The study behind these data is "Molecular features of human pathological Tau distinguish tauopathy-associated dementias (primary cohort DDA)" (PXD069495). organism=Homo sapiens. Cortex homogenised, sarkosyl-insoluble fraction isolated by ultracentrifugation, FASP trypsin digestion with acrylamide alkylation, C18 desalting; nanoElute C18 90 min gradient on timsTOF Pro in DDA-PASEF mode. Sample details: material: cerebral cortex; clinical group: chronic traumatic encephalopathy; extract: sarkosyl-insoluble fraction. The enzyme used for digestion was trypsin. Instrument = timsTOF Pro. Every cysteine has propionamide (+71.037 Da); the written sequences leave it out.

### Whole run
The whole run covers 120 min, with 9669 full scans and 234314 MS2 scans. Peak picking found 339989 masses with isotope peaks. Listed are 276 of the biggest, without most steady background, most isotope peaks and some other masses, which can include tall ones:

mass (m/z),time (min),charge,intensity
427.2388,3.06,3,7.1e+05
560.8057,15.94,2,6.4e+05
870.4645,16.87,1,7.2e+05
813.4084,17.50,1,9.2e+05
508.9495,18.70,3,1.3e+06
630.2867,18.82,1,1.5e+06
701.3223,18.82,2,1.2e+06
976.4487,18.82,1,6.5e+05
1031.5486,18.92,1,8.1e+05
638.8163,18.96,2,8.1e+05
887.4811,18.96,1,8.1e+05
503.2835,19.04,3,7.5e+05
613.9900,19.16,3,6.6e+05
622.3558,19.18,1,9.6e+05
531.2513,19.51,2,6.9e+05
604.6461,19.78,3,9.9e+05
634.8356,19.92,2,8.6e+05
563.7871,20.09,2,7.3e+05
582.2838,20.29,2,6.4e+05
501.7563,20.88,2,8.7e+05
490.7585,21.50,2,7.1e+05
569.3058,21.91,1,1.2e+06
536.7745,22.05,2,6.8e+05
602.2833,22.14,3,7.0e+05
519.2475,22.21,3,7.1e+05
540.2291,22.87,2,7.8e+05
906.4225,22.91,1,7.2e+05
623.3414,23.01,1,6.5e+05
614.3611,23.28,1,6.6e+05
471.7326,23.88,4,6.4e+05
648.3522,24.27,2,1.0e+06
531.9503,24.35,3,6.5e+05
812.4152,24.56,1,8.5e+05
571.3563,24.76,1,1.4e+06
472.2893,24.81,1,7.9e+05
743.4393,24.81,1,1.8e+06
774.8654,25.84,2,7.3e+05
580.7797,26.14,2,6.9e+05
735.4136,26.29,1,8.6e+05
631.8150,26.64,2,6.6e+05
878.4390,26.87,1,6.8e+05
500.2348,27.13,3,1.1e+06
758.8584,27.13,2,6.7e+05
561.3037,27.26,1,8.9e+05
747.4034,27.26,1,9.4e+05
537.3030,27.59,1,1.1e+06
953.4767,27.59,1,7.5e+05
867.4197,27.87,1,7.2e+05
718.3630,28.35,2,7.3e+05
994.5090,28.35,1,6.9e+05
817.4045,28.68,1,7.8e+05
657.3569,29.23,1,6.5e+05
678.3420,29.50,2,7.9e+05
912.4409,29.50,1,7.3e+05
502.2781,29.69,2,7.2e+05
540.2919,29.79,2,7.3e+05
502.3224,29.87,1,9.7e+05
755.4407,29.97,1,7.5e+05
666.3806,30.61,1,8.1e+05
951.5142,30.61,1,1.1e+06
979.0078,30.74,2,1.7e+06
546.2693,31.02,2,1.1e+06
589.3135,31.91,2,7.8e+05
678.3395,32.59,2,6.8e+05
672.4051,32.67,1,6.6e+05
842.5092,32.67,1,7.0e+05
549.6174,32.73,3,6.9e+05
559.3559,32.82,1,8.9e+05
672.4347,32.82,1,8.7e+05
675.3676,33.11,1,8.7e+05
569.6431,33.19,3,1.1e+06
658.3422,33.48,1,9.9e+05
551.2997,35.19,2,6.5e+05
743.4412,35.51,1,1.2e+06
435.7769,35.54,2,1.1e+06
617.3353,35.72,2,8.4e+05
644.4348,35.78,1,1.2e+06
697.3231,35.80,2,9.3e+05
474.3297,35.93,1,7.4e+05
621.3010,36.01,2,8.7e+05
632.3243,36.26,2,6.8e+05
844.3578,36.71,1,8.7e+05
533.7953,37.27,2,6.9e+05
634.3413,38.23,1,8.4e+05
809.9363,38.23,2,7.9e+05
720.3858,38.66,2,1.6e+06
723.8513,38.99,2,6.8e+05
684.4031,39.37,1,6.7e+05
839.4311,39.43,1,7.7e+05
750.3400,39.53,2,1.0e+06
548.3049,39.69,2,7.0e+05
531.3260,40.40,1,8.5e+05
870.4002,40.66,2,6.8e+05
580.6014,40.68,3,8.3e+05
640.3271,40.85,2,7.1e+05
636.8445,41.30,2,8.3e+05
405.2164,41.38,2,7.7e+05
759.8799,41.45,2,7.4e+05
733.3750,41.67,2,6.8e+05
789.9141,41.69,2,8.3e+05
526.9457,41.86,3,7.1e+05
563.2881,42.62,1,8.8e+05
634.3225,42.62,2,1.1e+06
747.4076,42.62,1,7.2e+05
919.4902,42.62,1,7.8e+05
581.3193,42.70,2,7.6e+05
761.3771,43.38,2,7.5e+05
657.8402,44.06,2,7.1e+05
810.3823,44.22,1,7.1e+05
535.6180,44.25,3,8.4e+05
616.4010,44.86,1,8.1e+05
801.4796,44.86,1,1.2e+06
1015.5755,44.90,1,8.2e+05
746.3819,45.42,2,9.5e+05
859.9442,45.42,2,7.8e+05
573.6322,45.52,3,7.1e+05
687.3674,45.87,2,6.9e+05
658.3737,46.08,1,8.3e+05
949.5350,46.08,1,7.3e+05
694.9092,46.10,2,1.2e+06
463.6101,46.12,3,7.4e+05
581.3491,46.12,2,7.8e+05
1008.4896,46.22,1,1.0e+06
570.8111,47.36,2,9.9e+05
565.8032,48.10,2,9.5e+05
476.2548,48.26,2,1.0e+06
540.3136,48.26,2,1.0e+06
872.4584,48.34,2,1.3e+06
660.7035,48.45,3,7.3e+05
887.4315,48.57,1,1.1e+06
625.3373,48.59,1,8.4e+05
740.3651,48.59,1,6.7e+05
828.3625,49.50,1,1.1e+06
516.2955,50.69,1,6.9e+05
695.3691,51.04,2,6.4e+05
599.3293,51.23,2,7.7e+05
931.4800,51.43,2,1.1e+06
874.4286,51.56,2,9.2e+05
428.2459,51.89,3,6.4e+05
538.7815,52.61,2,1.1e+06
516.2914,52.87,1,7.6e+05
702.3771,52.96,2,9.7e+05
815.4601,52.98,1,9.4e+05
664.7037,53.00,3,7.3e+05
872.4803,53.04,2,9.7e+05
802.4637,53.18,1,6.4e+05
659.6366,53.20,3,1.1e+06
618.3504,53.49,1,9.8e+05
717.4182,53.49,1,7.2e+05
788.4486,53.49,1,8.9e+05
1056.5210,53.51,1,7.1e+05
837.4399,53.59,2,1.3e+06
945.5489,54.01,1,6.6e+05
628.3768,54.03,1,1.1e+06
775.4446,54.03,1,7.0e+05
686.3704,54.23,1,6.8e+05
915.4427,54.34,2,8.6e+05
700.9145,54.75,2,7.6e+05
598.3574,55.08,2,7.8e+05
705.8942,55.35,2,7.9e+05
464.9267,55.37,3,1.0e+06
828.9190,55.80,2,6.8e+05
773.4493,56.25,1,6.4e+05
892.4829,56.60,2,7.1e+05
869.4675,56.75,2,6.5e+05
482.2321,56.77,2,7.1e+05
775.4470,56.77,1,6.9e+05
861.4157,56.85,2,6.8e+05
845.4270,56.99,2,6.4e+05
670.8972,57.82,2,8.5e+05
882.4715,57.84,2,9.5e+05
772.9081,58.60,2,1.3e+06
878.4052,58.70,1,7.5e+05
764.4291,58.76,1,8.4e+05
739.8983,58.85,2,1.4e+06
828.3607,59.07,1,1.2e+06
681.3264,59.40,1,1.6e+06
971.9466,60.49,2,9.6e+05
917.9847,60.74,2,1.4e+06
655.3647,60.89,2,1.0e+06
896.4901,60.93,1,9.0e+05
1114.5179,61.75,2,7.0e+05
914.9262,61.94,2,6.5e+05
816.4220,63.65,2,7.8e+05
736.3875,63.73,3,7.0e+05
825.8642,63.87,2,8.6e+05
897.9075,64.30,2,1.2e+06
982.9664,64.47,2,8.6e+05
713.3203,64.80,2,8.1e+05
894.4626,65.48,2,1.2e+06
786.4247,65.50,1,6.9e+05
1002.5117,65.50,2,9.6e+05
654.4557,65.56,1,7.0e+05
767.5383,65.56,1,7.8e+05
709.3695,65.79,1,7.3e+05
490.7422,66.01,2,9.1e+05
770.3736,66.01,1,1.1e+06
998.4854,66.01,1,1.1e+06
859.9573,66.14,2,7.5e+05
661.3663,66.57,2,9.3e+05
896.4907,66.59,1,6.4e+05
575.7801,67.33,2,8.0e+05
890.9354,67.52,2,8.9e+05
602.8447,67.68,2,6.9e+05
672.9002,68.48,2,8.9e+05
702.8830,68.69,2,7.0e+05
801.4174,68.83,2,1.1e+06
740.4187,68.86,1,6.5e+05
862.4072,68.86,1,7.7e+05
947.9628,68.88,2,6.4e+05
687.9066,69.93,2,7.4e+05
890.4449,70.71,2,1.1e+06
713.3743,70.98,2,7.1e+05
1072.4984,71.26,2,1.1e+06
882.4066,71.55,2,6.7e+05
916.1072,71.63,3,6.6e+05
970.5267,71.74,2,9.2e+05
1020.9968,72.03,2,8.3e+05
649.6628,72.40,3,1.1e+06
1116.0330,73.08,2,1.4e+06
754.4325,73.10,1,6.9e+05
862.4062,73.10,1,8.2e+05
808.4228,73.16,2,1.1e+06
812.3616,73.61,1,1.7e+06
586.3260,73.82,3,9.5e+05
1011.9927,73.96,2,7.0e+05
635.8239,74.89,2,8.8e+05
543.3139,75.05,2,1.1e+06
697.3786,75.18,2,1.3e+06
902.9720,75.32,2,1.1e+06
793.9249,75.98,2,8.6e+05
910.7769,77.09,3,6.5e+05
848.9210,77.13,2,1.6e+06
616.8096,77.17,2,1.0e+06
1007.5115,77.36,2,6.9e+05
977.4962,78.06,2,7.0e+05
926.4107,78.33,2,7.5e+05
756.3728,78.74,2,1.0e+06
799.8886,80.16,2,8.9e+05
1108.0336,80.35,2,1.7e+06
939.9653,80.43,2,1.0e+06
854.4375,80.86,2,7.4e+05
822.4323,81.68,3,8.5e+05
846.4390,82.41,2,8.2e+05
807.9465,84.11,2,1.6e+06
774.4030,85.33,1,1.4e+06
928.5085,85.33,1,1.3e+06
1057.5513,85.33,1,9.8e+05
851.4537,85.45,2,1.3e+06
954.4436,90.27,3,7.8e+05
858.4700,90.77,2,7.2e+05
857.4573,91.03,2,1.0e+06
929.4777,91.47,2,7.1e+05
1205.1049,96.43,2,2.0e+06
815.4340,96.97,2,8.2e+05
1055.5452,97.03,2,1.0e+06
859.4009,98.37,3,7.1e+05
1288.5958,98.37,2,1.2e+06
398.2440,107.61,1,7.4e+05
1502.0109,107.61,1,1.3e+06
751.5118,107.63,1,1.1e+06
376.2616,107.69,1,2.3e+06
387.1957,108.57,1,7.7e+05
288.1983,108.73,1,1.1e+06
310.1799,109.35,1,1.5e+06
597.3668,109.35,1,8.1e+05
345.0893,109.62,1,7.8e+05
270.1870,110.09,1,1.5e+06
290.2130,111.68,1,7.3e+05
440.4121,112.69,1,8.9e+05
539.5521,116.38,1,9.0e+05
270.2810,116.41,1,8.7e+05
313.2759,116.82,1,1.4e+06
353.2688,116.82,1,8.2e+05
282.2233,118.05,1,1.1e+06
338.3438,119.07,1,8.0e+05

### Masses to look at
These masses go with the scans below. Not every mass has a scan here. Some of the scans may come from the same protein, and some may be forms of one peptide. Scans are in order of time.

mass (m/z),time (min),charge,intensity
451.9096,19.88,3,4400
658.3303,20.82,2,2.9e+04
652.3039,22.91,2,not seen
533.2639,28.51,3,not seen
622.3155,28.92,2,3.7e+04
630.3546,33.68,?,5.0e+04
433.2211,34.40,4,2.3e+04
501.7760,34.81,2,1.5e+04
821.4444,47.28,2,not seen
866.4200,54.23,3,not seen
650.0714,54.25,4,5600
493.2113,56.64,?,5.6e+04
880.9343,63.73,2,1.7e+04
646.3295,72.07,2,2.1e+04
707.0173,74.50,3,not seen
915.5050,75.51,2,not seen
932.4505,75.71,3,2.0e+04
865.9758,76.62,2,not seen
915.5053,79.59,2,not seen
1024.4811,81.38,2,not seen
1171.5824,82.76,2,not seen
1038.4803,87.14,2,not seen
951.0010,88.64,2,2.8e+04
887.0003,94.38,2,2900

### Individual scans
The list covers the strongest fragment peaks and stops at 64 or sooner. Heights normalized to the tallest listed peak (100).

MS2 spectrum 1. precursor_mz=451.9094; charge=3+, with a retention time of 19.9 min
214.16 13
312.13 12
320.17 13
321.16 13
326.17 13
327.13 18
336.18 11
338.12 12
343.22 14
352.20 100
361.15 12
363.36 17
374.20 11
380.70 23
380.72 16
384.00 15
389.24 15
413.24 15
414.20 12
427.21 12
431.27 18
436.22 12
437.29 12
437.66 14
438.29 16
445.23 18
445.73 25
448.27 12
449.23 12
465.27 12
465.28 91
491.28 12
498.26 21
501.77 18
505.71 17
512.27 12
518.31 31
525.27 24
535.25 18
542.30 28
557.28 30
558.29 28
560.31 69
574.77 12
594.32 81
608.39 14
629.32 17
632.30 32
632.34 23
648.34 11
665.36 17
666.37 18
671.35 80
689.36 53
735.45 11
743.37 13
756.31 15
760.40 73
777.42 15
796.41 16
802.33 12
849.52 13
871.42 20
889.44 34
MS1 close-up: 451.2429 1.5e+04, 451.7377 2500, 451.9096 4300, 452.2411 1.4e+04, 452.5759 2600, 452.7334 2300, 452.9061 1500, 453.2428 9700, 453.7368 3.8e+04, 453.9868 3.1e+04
Peak identities: nothing assigned
Best candidate: no reliable match

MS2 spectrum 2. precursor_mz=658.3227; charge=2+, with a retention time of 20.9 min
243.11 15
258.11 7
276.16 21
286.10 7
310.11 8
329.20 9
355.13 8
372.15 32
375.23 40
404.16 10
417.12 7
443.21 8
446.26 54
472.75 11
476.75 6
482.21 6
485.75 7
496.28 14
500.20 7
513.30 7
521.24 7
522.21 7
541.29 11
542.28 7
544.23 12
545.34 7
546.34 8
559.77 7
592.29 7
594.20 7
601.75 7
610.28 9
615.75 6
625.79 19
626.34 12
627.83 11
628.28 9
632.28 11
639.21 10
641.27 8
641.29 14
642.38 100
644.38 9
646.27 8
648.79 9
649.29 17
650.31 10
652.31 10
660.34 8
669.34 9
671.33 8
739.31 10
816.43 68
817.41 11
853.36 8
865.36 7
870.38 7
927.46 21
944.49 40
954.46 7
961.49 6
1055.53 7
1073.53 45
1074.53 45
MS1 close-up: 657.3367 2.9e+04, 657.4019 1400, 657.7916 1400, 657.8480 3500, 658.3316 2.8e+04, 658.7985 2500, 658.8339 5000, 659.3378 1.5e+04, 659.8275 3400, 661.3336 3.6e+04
Peak identities: 276.16 = y2; 375.23 = y3; 446.26 = y4; 545.34 = y5; 642.38 = y6; 816.43 = y7; 944.49 = y8; 472.75 = y8^2; 1073.53 = y9; 243.11 = b2; 372.15 = b3; 500.20 = b4; 870.38 = b7; 927.46 = y8-NH3; 1055.53 = y9-H2O; 592.29 = y10-H2O^2; 355.13 = b3-NH3; 482.21 = b4-H2O; 853.36 = b7-NH3; 258.11 = internal QE; 496.28 = internal PVAVE; 1074.53 = y9 M+1
Best candidate: NQEQCPVAVEK (prob. 0.99)
Source protein: Plexin-C1 (PLXNC1, O60486)

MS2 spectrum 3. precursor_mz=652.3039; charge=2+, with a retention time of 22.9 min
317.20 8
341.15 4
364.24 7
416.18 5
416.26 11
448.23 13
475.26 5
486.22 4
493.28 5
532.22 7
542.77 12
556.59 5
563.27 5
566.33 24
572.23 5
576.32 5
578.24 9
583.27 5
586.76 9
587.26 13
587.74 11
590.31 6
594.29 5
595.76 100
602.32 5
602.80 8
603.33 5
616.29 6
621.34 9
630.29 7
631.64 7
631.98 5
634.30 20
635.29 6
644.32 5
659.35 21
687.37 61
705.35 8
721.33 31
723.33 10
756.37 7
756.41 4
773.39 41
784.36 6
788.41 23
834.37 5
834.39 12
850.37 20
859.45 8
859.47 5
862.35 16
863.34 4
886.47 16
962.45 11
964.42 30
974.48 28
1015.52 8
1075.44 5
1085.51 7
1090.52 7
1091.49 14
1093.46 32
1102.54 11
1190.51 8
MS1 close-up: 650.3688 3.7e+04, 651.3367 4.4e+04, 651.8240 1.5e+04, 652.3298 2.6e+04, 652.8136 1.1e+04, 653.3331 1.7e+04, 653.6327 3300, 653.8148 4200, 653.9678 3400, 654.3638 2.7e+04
Peak identities: 448.23 = y3; 563.27 = y4; 634.30 = y5; 721.33 = y6; 850.37 = y7; 964.42 = y8; 1093.46 = y9; 1190.51 = y10; 595.76 = y10^2; 583.27 = b5; 616.29 = y5-H2O; 1075.44 = y9-H2O; 586.76 = y10-H2O^2; 587.26 = y10-NH3^2; 723.33 = b7-H2O; 341.15 = internal PEN
Best candidate: IPENESADVCR (prob. 0.99)
Source protein: Plexin-C1 (PLXNC1, O60486)
Probable co-eluting peptide: VTQDATPGSALDK [z=2] - 590.31 = y6; 687.37 = y7; 788.41 = y8; 974.48 = y10; 1102.54 = y11

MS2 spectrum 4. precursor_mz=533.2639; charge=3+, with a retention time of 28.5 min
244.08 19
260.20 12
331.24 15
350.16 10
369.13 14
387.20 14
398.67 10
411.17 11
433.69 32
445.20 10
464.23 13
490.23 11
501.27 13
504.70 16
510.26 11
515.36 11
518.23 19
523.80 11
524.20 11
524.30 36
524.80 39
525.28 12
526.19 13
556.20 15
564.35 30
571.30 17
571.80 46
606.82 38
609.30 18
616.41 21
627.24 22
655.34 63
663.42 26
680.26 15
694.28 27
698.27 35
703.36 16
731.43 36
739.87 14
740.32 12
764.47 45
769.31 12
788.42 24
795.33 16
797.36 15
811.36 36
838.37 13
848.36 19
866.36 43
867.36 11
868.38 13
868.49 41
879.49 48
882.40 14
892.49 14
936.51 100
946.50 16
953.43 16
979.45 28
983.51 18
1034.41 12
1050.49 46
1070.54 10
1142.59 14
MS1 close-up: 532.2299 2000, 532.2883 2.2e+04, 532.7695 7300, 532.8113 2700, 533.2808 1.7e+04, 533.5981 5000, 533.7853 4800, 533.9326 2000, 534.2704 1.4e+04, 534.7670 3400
Peak identities: 260.20 = y2; 331.24 = y3; 515.36 = y5; 616.41 = y6; 731.43 = y7; 868.49 = y8; 983.51 = y9; 1070.54 = y10; 571.30 = y11^2; 606.82 = y12^2; 655.34 = y13^2; 867.36 = b8; 703.36 = y14-H2O^2; 369.13 = b3-NH3
Best candidate: CNPAASDHDTAIALK (prob. 0.99)
Source protein: Plexin-C1 (PLXNC1, O60486)

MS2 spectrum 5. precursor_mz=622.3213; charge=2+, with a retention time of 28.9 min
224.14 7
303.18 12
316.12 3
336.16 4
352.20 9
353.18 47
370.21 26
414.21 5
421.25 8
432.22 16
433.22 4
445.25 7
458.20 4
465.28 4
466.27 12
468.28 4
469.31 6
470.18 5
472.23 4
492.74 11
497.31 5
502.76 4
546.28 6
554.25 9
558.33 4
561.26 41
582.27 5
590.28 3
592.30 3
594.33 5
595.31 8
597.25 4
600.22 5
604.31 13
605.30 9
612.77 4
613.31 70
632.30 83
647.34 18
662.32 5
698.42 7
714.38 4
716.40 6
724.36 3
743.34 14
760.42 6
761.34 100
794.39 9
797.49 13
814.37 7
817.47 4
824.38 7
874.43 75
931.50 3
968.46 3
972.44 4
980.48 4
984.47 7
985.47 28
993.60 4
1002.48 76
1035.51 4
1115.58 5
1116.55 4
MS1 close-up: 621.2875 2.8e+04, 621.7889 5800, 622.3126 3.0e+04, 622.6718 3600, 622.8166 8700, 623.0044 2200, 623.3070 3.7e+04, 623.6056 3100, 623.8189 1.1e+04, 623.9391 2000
Peak identities: 303.18 = y2; 432.22 = y3; 561.26 = y4; 632.30 = y5; 761.34 = y6; 874.43 = y7; 1002.48 = y8; 1115.58 = y9; 370.21 = b3; 414.21 = y3-H2O; 743.34 = y6-H2O; 984.47 = y8-H2O; 985.47 = y8-NH3; 492.74 = y8-H2O^2; 224.14 = b2-H2O; 352.20 = b3-H2O; 353.18 = b3-NH3; 465.28 = b4-H2O; 466.27 = b4-NH3; 594.33 = b5-H2O; 595.31 = b5-NH3; 613.31 = precursor-H2O^2
Best candidate: QLQLEAEEQR (prob. 0.99)
Source protein: Leucine-rich repeat-containing protein 47 (LRRC47, Q8N1G4)

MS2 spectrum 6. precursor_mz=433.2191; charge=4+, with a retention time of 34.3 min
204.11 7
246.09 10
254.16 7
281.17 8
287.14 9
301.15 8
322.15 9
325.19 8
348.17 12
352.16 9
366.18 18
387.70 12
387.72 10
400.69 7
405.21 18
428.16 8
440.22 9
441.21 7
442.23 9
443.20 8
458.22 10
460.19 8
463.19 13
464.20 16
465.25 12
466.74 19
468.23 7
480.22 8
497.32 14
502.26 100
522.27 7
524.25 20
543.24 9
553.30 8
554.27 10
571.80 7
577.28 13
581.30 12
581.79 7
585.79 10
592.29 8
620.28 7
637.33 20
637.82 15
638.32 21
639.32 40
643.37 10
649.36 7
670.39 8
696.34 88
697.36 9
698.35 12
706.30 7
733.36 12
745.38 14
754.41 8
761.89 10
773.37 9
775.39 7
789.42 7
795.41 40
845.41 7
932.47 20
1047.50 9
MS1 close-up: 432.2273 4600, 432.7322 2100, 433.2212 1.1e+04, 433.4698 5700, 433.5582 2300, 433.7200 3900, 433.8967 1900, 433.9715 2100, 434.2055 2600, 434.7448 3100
Peak identities: 405.21 = y3; 502.26 = y4; 639.32 = y5; 696.34 = y6; 795.41 = y7; 932.47 = y8; 466.74 = y8^2; 1047.50 = y9; 524.25 = y9^2; 637.82 = y11^2; 246.09 = b2; 468.23 = b8^2; 287.14 = y2-NH3; 458.22 = y8-NH3^2; 571.80 = y10-H2O^2; 325.19 = internal LPN; 352.16 = internal DHV; 366.18 = internal LDH; 465.25 = internal LDHV; 480.22 = internal NLDH; 638.32 = y11^2 M+1
Best candidate: ACLPNLDHVGHPTER (prob. 0.99)
Source protein: NADH-cytochrome b5 reductase 3 (CYB5R3, P00387)

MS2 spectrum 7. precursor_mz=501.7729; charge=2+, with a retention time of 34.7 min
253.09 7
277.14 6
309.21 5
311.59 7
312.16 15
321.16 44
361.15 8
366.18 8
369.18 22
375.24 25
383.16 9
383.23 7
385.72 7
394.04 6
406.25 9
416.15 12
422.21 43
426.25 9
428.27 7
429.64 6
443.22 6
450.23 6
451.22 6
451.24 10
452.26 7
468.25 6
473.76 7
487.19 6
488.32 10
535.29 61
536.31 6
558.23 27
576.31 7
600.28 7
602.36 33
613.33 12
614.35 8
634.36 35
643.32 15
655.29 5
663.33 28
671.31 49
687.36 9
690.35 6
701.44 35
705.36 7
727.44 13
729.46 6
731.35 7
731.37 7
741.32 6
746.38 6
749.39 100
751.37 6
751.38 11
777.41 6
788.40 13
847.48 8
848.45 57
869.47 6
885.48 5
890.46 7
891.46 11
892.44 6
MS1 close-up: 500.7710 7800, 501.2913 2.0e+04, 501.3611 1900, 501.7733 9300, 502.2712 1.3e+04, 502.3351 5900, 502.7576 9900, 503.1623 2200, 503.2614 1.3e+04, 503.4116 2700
Peak identities: 321.16 = y2; 422.21 = y3; 535.29 = y4; 634.36 = y5; 749.39 = y6; 848.45 = y7; 369.18 = b4; 468.25 = b5; 731.37 = y6-H2O; 450.23 = b5-H2O
Best candidate: GPVDVITCK (prob. 0.99)
Source protein: Plexin-C1 (PLXNC1, O60486)

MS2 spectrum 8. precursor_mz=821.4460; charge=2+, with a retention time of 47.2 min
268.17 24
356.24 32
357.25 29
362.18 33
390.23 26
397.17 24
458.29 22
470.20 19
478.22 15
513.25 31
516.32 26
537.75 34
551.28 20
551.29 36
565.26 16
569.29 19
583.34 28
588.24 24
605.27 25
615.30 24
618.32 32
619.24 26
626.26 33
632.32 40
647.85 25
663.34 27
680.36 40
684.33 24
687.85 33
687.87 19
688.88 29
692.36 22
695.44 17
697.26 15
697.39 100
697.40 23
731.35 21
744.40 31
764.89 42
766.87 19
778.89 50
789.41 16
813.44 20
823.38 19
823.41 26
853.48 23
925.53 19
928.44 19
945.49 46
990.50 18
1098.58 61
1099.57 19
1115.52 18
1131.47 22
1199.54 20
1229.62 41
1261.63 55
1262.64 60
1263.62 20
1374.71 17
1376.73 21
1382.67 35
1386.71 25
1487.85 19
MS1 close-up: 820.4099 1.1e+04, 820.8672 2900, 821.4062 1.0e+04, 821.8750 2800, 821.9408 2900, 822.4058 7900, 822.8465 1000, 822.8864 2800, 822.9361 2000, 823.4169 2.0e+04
Peak identities: 697.39 = y6; 853.48 = y7; 1098.58 = y9; 1261.63 = y10; 1374.71 = y11; 687.87 = y11^2; 744.40 = y12^2; 268.17 = b3; 945.49 = b8; 1382.67 = b12; 680.36 = y6-NH3; 551.28 = internal PPQDL; 565.26 = internal YCAR; 1262.64 = y10 M+1
Best candidate: GPLLYCARPPQDLK (prob. 0.99)
Source protein: Leucine-rich repeat-containing protein 47 (LRRC47, Q8N1G4)

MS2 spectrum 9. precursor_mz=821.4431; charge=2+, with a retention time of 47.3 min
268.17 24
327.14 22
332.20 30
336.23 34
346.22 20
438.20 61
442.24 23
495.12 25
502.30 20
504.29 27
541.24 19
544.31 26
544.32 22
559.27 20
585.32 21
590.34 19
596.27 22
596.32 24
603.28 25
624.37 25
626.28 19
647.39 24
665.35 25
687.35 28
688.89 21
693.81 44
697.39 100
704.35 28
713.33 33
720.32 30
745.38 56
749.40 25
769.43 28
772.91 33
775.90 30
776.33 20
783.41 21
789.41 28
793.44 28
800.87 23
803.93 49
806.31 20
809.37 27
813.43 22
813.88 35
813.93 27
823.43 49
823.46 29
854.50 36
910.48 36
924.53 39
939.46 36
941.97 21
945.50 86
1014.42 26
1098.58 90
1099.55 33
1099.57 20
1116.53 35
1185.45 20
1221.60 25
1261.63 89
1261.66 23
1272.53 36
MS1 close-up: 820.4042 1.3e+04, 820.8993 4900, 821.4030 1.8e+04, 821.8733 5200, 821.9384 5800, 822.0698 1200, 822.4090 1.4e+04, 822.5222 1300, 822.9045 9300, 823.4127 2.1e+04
Same precursor as scan 8 and at about the same time. Shared peaks include that scan's b3, b8, y6, y9 and y10.
Peak identities: 697.39 = y6; 924.53 = y8; 1098.58 = y9; 1261.63 = y10; 268.17 = b3; 544.32 = b5; 945.50 = b8
Best candidate: GPLLYCARPPQDLK (prob. 0.90)
Source protein: Leucine-rich repeat-containing protein 47 (LRRC47, Q8N1G4)

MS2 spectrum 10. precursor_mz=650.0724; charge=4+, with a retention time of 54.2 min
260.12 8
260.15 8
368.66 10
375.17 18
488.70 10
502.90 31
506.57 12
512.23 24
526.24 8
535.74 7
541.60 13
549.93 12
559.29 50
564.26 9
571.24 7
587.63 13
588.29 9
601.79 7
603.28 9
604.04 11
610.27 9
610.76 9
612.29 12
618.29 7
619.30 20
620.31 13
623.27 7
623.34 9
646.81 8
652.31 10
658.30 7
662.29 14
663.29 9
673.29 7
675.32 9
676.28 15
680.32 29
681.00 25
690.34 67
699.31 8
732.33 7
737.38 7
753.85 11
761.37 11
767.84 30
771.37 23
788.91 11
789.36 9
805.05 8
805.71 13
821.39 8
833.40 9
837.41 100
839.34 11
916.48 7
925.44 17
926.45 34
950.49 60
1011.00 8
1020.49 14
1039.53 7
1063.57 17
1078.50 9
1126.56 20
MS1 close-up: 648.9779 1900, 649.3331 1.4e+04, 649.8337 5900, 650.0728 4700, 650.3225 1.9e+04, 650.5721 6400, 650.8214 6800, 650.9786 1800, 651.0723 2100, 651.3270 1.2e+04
Peak identities: 619.30 = y5; 690.34 = y6; 837.41 = y7; 950.49 = y8; 1063.57 = y9; 737.38 = y12^2; 680.32 = y17^3; 761.37 = y19^3; 805.05 = y20^3; 559.29 = b5; 771.37 = b7; 512.23 = b9^2; 612.29 = b11^2; 699.31 = b12^2; 767.84 = b13^2; 549.93 = b14^3; 587.63 = b15^3; 603.28 = b11-H2O^2; 375.17 = internal MKD
Best candidate: AIMKDPDDHTVCHLLFANQTEK (prob. 0.99)
Source protein: NADH-cytochrome b5 reductase 3 (CYB5R3, P00387)

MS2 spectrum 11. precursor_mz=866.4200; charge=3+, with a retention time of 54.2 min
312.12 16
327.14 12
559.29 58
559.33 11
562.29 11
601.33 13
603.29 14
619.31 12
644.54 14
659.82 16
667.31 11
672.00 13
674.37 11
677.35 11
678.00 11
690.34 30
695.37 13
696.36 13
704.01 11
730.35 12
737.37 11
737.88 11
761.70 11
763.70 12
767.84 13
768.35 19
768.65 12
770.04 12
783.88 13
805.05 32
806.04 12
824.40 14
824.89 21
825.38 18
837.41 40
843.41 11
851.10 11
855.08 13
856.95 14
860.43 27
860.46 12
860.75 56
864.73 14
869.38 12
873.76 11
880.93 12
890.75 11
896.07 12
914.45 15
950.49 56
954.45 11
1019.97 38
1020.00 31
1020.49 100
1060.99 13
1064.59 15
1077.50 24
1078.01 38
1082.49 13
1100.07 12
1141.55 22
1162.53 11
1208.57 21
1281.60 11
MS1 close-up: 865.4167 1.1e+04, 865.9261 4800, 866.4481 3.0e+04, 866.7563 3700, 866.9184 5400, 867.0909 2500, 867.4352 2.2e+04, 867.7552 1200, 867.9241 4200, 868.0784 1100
Same neutral mass as scan 10, in a different charge state and at about the same time. Recurring here: that scan's b5, b13^2, y5, y6, y7, y8, y12^2 and y20^3.
Peak identities: 619.31 = y5; 690.34 = y6; 837.41 = y7; 950.49 = y8; 737.37 = y12^2; 1019.97 = y17^2; 1077.50 = y18^2; 1141.55 = y19^2; 805.05 = y20^3; 559.29 = b5; 767.84 = b13^2; 824.40 = b14^2; 880.93 = b15^2; 954.45 = b16^2; 869.38 = b8-NH3; 603.29 = b11-H2O^2; 860.43 = precursor-H2O^3; 860.75 = precursor-NH3^3; 737.88 = y12^2 M+1; 768.35 = b13^2 M+1; 1078.01 = y18^2 M+1
Best candidate: AIMKDPDDHTVCHLLFANQTEK (prob. 0.90)
Source protein: NADH-cytochrome b5 reductase 3 (CYB5R3, P00387)

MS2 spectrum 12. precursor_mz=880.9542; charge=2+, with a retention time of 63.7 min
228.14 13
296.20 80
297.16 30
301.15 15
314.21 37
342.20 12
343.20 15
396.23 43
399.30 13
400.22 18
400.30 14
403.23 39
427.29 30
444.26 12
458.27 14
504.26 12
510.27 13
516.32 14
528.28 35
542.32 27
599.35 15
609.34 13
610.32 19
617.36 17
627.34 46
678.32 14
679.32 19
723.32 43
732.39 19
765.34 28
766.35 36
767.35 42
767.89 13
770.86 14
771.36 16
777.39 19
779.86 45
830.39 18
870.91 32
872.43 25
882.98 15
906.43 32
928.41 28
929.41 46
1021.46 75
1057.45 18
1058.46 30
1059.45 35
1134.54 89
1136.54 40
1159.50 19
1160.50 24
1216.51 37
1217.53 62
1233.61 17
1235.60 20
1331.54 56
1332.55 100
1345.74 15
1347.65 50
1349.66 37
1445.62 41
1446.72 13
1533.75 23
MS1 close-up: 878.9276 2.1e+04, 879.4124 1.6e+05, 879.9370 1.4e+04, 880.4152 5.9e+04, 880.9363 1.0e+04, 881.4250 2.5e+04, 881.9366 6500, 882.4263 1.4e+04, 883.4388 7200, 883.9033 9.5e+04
Peak identities: 403.23 = y4; 516.32 = y5; 617.36 = y6; 732.39 = y7; 906.43 = y8; 1021.46 = y9; 1134.54 = y10; 1233.61 = y11; 1347.65 = y12; 1446.72 = y13; 1533.75 = y14; 228.14 = b2; 528.28 = b5; 627.34 = b6; 599.35 = y6-H2O; 297.16 = b3-H2O; 396.23 = b4-H2O; 510.27 = b5-H2O; 609.34 = b6-H2O; 610.32 = b6-NH3; 872.43 = precursor-NH3^2; 301.15 = internal SVN; 400.22 = internal SVNV
Best candidate: NISVNVLDCDTIGQAK (prob. 0.99)
Source protein: Plexin-C1 (PLXNC1, O60486)

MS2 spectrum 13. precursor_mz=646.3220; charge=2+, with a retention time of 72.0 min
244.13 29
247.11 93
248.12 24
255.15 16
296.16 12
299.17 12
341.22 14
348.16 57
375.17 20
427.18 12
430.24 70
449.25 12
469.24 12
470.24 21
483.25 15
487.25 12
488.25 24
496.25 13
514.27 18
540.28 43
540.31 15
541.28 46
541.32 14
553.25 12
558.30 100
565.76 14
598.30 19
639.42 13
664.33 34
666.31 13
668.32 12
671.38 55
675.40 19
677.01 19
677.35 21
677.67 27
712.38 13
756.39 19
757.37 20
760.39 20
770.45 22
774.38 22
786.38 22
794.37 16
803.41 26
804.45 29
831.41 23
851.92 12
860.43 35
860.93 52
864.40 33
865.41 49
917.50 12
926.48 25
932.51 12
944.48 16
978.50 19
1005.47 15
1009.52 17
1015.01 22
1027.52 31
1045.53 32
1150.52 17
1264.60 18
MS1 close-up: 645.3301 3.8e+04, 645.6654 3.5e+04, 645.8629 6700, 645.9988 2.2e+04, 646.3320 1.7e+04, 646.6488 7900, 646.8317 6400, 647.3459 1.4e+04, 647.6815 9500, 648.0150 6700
Peak identities: 247.11 = y2; 348.16 = y3; 244.13 = b3; 375.17 = b4; 488.25 = b5; 774.38 = b9; 831.41 = b10; 944.48 = b11; 1045.53 = b12; 786.38 = y9-H2O; 470.24 = b5-H2O; 541.28 = b6-H2O; 598.30 = b7-H2O; 926.48 = b11-H2O; 1027.52 = b12-H2O; 803.41 = a10; 299.17 = internal IAGG
Best candidate: SVGMIAGGTGITPM (prob. 0.99)
Source protein: NADH-cytochrome b5 reductase 3 (CYB5R3, P00387)

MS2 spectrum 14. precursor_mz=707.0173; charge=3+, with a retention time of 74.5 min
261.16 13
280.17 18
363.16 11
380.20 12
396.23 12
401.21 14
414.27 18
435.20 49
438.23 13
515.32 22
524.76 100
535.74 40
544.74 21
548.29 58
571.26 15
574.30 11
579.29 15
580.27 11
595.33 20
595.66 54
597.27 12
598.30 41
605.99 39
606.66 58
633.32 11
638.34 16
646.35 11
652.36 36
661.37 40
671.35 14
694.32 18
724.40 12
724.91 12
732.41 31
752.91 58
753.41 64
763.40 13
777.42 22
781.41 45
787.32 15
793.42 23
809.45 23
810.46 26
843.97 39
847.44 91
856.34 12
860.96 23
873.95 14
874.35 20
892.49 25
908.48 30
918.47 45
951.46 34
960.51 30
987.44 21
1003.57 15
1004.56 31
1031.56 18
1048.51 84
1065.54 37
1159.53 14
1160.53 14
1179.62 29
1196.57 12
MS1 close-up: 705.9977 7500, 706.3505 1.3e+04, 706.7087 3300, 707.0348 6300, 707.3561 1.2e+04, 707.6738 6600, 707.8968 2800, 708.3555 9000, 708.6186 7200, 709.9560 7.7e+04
Peak identities: 261.16 = y2; 435.20 = y3; 548.29 = y4; 661.37 = y5; 732.41 = y6; 847.44 = y7; 960.51 = y8; 1031.56 = y9; 787.32 = b7; 874.35 = b8; 987.44 = b9; 544.74 = b10^2; 1159.53 = b11; 580.27 = b11^2; 694.32 = b13^2; 856.34 = b8-H2O; 535.74 = b10-H2O^2; 571.26 = b11-H2O^2; 401.21 = internal TALD; 1160.53 = b11 M+1
Best candidate: DANDKNESLTALDALICNK (prob. 0.99)
Source protein: Plexin-C1 (PLXNC1, O60486)
Probable co-eluting peptide: AFFPCFDTPAVK [z=2] - 414.27 = y4; 515.32 = y5; 777.42 = y7; 951.46 = y8; 1048.51 = y9

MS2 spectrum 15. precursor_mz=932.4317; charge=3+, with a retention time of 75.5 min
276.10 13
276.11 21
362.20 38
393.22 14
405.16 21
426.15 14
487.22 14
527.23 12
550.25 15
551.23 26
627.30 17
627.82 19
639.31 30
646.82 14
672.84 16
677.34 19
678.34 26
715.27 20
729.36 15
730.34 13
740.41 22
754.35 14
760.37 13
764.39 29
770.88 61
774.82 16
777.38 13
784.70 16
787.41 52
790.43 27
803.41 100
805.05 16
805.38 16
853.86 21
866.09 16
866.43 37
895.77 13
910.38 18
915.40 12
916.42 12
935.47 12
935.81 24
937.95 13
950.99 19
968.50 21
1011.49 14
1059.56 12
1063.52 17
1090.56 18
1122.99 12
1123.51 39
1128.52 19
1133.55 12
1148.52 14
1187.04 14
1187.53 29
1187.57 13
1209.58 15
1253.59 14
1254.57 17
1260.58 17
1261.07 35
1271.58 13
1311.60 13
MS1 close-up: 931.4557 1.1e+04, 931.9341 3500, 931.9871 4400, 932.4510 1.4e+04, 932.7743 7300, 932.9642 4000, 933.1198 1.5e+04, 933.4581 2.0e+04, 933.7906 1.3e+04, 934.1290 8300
Peak identities: 362.20 = y4; 677.34 = y7; 790.43 = y8; 1090.56 = y10; 1122.99 = y20^2; 1187.04 = y21^2; 1260.58 = y22^2; 276.10 = b2; 551.23 = b4; 910.38 = b15^2; 405.16 = b3-H2O; 1187.53 = y21^2 M+1
Best candidate: CTFQGDCVHSENLENWLDISSGAK (prob. 0.90)
Source protein: Plexin-C1 (PLXNC1, O60486)

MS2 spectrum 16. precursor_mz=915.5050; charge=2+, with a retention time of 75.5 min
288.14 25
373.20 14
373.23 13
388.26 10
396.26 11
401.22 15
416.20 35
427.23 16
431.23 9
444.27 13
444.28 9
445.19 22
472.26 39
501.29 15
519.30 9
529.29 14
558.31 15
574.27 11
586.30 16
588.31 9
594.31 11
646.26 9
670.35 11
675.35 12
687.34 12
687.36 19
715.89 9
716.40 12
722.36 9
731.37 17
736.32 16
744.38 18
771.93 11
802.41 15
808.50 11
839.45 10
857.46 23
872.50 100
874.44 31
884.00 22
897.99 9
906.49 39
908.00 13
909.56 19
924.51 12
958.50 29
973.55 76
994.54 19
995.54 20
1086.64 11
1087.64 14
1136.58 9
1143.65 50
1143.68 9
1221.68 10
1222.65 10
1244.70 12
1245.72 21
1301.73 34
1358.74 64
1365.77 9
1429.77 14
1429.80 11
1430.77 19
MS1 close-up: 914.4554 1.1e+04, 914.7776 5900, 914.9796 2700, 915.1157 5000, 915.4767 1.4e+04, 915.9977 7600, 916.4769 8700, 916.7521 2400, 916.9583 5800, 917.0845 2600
Peak identities: 872.50 = y7; 973.55 = y8; 1086.64 = y9; 1143.65 = y10; 1244.70 = y11; 1301.73 = y12; 1358.74 = y13; 1429.80 = y14; 771.93 = y15^2; 288.14 = b3; 401.22 = b4; 472.26 = b5; 529.29 = b6; 586.30 = b7; 687.34 = b8; 744.38 = b9; 857.46 = b10; 958.50 = b11; 808.50 = y7-CH4SO; 839.45 = b10-H2O; 444.27 = a5; 501.29 = a6; 558.31 = a7; 906.49 = precursor-H2O^2; 1087.64 = y9 M+1
Best candidate: VGMIAGGTGITPM(ox)LQVIR (prob. 0.90) or VGMIAGGTGITP(ox)MLQVIR (prob. 0.05)
The fragments leave the site open.
Source protein: NADH-cytochrome b5 reductase 3 (CYB5R3, P00387)

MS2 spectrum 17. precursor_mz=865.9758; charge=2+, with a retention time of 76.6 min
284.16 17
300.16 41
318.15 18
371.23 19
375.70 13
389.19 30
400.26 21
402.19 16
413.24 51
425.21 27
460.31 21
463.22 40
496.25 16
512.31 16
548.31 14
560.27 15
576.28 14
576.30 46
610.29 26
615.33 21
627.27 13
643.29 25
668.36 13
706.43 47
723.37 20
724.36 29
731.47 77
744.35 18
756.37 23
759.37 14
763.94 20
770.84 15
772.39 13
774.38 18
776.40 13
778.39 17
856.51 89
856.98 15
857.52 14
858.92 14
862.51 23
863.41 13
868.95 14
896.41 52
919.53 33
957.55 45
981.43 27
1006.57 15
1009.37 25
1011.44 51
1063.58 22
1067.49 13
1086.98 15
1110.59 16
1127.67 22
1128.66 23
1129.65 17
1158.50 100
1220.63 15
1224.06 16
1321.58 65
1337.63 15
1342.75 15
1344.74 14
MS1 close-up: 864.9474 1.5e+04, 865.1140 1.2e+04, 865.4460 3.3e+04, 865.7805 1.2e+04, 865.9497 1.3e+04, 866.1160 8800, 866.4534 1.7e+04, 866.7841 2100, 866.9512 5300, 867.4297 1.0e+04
Peak identities: 856.51 = y7; 957.55 = y8; 1127.67 = y10; 1342.75 = y13; 763.94 = y15^2; 318.15 = b3; 389.19 = b4; 774.38 = b9; 643.29 = b8-H2O; 756.37 = b9-H2O
Best candidate: GM(ox)IAGGTGITPMLQVIR (prob. 0.80)
Source protein: NADH-cytochrome b5 reductase 3 (CYB5R3, P00387), if the peptide is right

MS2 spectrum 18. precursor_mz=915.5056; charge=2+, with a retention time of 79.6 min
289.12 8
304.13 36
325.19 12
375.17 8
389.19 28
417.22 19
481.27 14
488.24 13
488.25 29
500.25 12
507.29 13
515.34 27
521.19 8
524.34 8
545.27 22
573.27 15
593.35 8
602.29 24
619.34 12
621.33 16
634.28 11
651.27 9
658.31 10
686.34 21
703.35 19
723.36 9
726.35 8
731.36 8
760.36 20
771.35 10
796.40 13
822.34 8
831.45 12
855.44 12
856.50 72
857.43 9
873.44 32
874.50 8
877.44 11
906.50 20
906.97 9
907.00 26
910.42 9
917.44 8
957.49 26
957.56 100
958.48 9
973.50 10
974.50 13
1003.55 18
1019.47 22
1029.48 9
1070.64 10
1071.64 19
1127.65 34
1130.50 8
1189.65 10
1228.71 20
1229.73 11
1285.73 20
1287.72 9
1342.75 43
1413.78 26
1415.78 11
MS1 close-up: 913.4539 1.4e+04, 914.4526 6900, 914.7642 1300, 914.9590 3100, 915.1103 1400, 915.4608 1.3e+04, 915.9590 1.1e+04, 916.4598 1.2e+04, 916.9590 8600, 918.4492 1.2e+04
Peak identities: 515.34 = y4; 856.50 = y7; 957.56 = y8; 1070.64 = y9; 1127.65 = y10; 1228.71 = y11; 1285.73 = y12; 1342.75 = y13; 1413.78 = y14; 304.13 = b3; 417.22 = b4; 488.25 = b5; 545.27 = b6; 602.29 = b7; 703.35 = b8; 760.36 = b9; 873.44 = b10; 974.50 = b11; 855.44 = b10-H2O; 906.50 = precursor-H2O^2; 907.00 = precursor-H2O^2 M+1
Best candidate: VGM(ox)IAGGTGITPMLQVIR (prob. 0.99)
Source protein: NADH-cytochrome b5 reductase 3 (CYB5R3, P00387)

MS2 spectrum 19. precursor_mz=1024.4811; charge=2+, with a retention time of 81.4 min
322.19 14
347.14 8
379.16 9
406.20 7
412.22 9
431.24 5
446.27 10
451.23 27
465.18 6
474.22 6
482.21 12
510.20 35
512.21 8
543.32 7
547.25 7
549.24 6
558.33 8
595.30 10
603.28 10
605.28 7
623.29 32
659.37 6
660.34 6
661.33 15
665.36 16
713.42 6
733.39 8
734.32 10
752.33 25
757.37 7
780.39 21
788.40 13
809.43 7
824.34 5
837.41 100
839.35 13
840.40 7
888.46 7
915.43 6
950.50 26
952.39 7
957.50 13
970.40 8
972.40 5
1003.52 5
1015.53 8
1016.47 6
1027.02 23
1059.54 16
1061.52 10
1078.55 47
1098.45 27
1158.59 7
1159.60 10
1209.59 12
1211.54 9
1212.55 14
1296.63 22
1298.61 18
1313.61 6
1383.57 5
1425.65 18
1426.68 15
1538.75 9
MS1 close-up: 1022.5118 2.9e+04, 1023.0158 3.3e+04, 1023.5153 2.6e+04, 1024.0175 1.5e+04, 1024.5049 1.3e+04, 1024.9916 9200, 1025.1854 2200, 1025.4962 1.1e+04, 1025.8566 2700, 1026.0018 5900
Peak identities: 322.19 = y2; 451.23 = y3; 665.36 = y5; 780.39 = y6; 837.41 = y7; 950.50 = y8; 1078.55 = y9; 1209.59 = y10; 1296.63 = y11; 1425.65 = y12; 1538.75 = y13; 915.43 = y15^2; 347.14 = b3; 510.20 = b4; 623.29 = b5; 752.33 = b6; 839.35 = b7; 970.40 = b8; 1098.45 = b9; 1211.54 = b10; 1383.57 = b12; 1061.52 = y9-NH3; 605.28 = b5-H2O; 734.32 = b6-H2O; 952.39 = b8-H2O; 482.21 = a4; 379.16 = internal SQY
Best candidate: MSQYLESMQIGDTIEFR (prob. 0.99)
Source protein: NADH-cytochrome b5 reductase 3 (CYB5R3, P00387)

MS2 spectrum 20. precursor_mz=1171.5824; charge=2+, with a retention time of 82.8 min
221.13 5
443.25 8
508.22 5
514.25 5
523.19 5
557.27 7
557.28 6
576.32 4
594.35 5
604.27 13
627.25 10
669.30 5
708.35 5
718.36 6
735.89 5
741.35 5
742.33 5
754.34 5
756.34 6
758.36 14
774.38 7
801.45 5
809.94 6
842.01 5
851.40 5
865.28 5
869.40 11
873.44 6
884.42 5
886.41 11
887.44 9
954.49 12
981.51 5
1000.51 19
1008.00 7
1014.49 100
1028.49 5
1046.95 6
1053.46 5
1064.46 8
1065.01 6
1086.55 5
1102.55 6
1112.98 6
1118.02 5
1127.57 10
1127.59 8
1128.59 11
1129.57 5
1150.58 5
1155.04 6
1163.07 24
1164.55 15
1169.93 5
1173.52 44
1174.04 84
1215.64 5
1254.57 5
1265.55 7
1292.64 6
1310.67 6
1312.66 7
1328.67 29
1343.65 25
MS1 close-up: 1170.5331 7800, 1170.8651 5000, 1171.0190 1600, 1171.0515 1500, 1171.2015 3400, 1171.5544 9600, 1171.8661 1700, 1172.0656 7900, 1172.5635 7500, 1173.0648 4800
Peak identities: 604.27 = y5; 1014.49 = y9; 1127.57 = y10; 1343.65 = y12; 443.25 = b4; 758.36 = b7; 886.41 = b8; 1086.55 = b10; 1328.67 = b12; 741.35 = b7-NH3; 869.40 = b8-NH3; 981.51 = b9-H2O; 1310.67 = b12-H2O; 1163.07 = precursor-NH3^2
Best candidate: TLDLSNNQLSEIPAELADCPK (prob. 0.90)
Source protein: Leucine-rich repeat-containing protein 47 (LRRC47, Q8N1G4)

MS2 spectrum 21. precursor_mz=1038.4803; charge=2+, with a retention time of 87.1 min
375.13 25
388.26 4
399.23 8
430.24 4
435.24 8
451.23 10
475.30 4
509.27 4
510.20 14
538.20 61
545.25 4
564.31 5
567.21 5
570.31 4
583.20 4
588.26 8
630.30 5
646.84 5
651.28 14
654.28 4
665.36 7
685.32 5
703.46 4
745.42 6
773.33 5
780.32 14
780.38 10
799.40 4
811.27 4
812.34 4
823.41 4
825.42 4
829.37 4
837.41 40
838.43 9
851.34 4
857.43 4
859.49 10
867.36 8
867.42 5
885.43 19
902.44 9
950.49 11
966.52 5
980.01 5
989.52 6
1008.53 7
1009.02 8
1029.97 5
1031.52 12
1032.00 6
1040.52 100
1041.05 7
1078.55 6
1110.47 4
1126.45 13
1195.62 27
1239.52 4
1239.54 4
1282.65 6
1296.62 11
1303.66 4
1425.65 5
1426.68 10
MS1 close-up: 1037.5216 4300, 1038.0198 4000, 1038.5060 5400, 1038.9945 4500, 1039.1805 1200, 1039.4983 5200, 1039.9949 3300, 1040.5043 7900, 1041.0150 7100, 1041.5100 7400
Against scan 19, this peptide measures about 28.00 Da heavier. Shared peaks include that scan's y3, y5, y6, y7, y8, y9, y11 and y12. Moved by the same mass: scan 19's b3 to 375.13, b4 to 538.20, b5 to 651.28, b6 to 780.32, b7 to 867.36.
Peak identities: 451.23 = y3; 564.31 = y4; 665.36 = y5; 780.38 = y6; 837.41 = y7; 950.49 = y8; 1078.55 = y9; 1296.62 = y11; 1425.65 = y12; 375.13 = b3; 538.20 = b4; 651.28 = b5; 780.32 = b6; 867.36 = b7; 1126.45 = b9; 1239.54 = b10; 510.20 = a4; 1029.97 = precursor-NH3^2
Best candidate: (fo)-MSQYLESMQIGDTIEFR (prob. 0.90)
Source protein: NADH-cytochrome b5 reductase 3 (CYB5R3, P00387)

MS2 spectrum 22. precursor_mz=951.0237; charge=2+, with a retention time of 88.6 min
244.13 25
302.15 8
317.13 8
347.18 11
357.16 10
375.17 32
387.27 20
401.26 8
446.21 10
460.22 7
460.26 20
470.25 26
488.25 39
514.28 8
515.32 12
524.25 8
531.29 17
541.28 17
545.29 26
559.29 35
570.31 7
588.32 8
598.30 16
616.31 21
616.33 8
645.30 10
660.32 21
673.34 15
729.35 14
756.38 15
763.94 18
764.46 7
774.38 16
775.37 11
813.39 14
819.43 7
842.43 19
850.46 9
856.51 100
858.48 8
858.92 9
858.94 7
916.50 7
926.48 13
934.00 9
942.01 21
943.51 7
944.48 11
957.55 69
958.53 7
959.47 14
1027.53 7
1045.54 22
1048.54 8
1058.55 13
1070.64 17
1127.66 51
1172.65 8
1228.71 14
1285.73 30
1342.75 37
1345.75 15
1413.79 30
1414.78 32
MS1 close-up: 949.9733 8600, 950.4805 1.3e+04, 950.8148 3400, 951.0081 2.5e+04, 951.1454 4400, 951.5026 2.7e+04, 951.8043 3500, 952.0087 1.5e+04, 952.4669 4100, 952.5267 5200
Against scan 13, the neutral mass is about 609.40 Da heavier. Shared peaks include that scan's b3, b4, b5, b9, b11 and b12. Moved by the same mass: scan 13's y2 to 856.51 (y7 here), y3 to 957.55 (y8 here).
Peak identities: 387.27 = y3; 515.32 = y4; 856.51 = y7; 957.55 = y8; 1070.64 = y9; 1127.66 = y10; 1228.71 = y11; 1285.73 = y12; 1342.75 = y13; 1413.79 = y14; 763.94 = y15^2; 244.13 = b3; 375.17 = b4; 488.25 = b5; 559.29 = b6; 616.31 = b7; 673.34 = b8; 774.38 = b9; 944.48 = b11; 1045.54 = b12; 357.16 = b4-H2O; 470.25 = b5-H2O; 541.28 = b6-H2O; 598.30 = b7-H2O; 756.38 = b9-H2O; 813.39 = b10-H2O; 926.48 = b11-H2O; 1027.53 = b12-H2O; 347.18 = a4; 460.26 = a5; 588.32 = a7; 942.01 = precursor-H2O^2; 302.15 = internal GMI; 1414.78 = y14 M+1
Best candidate: SVGMIAGGTGITPMLQVIR (prob. 0.99)
Source protein: NADH-cytochrome b5 reductase 3 (CYB5R3, P00387)

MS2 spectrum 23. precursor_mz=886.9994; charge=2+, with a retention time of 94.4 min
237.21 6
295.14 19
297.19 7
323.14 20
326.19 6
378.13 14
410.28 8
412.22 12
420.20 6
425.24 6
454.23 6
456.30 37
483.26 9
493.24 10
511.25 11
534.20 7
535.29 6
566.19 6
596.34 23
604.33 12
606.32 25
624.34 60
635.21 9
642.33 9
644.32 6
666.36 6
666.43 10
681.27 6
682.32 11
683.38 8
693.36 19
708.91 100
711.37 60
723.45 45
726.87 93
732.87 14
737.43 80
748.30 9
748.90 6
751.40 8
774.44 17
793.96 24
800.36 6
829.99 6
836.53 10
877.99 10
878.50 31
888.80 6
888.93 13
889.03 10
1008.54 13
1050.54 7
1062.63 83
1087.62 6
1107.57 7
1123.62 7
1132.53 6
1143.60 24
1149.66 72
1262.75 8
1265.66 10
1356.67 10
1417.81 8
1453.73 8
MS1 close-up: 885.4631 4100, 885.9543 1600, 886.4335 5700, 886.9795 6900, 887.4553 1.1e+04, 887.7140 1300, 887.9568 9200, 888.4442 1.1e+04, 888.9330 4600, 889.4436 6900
Peak identities: 456.30 = y4; 666.43 = y6; 723.45 = y7; 836.53 = y8; 1062.63 = y10; 1149.66 = y11; 1262.75 = y12; 708.91 = y14^2; 737.43 = y15^2; 793.96 = y16^2; 454.23 = b5; 511.25 = b6; 624.34 = b7; 711.37 = b8; 1050.54 = b11; 1107.57 = b12; 493.24 = b6-H2O; 606.32 = b7-H2O; 693.36 = b8-H2O; 483.26 = a6; 596.34 = a7; 877.99 = precursor-H2O^2; 878.50 = precursor-NH3^2
Best candidate: N(deam)ALGPGLSPELGPLPALR (prob. 0.99)
Source protein: Leucine-rich repeat-containing protein 47 (LRRC47, Q8N1G4)

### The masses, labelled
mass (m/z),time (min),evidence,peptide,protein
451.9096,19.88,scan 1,unknown,-
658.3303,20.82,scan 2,NQEQCPVAVEK,PLXNC1
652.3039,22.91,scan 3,IPENESADVCR,PLXNC1
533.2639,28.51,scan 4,CNPAASDHDTAIALK,PLXNC1
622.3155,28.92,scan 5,QLQLEAEEQR,LRRC47
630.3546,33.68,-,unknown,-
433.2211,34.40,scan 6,ACLPNLDHVGHPTER,CYB5R3
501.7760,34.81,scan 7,GPVDVITCK,PLXNC1
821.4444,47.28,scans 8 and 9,GPLLYCARPPQDLK,LRRC47
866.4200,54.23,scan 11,AIMKDPDDHTVCHLLFANQTEK,CYB5R3
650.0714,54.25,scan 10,AIMKDPDDHTVCHLLFANQTEK,CYB5R3
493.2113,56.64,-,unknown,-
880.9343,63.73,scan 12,NISVNVLDCDTIGQAK,PLXNC1
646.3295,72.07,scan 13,SVGMIAGGTGITPM,CYB5R3
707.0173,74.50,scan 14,DANDKNESLTALDALICNK,PLXNC1
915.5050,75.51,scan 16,VGMIAGGTGITPM(ox)LQVIR (site uncertain),CYB5R3
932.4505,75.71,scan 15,CTFQGDCVHSENLENWLDISSGAK,PLXNC1
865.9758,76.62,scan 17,GM(ox)IAGGTGITPMLQVIR (uncertain),"CYB5R3, if the peptide is right"
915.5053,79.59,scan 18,VGM(ox)IAGGTGITPMLQVIR,CYB5R3
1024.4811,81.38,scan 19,MSQYLESMQIGDTIEFR,CYB5R3
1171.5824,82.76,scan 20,TLDLSNNQLSEIPAELADCPK,LRRC47
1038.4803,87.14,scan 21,(fo)-MSQYLESMQIGDTIEFR,CYB5R3
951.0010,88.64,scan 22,SVGMIAGGTGITPMLQVIR,CYB5R3
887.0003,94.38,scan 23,N(deam)ALGPGLSPELGPLPALR,LRRC47

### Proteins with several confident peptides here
- Scans 2, 3, 4, 7, 12, 14 and 15: 7 peptides of Plexin-C1 (PLXNC1, O60486). These scans cover residues 194-208, 481-504, 630-640, 1045-1063, 1171-1179 and 1208-1234 of its 1568 residues.
- Scans 5, 8, 9, 20 and 23: 4 peptides of Leucine-rich repeat-containing protein 47 (LRRC47, Q8N1G4). These scans cover residues 85-102, 206-226, 385-398 and 415-424 of its 583 residues.
- Scans 6, 10, 11, 13, 16, 18, 19, 21 and 22: 6 peptides of NADH-cytochrome b5 reductase 3 (CYB5R3, P00387). These scans cover residues 127-143, 174-214 and 283-297 of its 301 residues. Scan 17 may belong here too.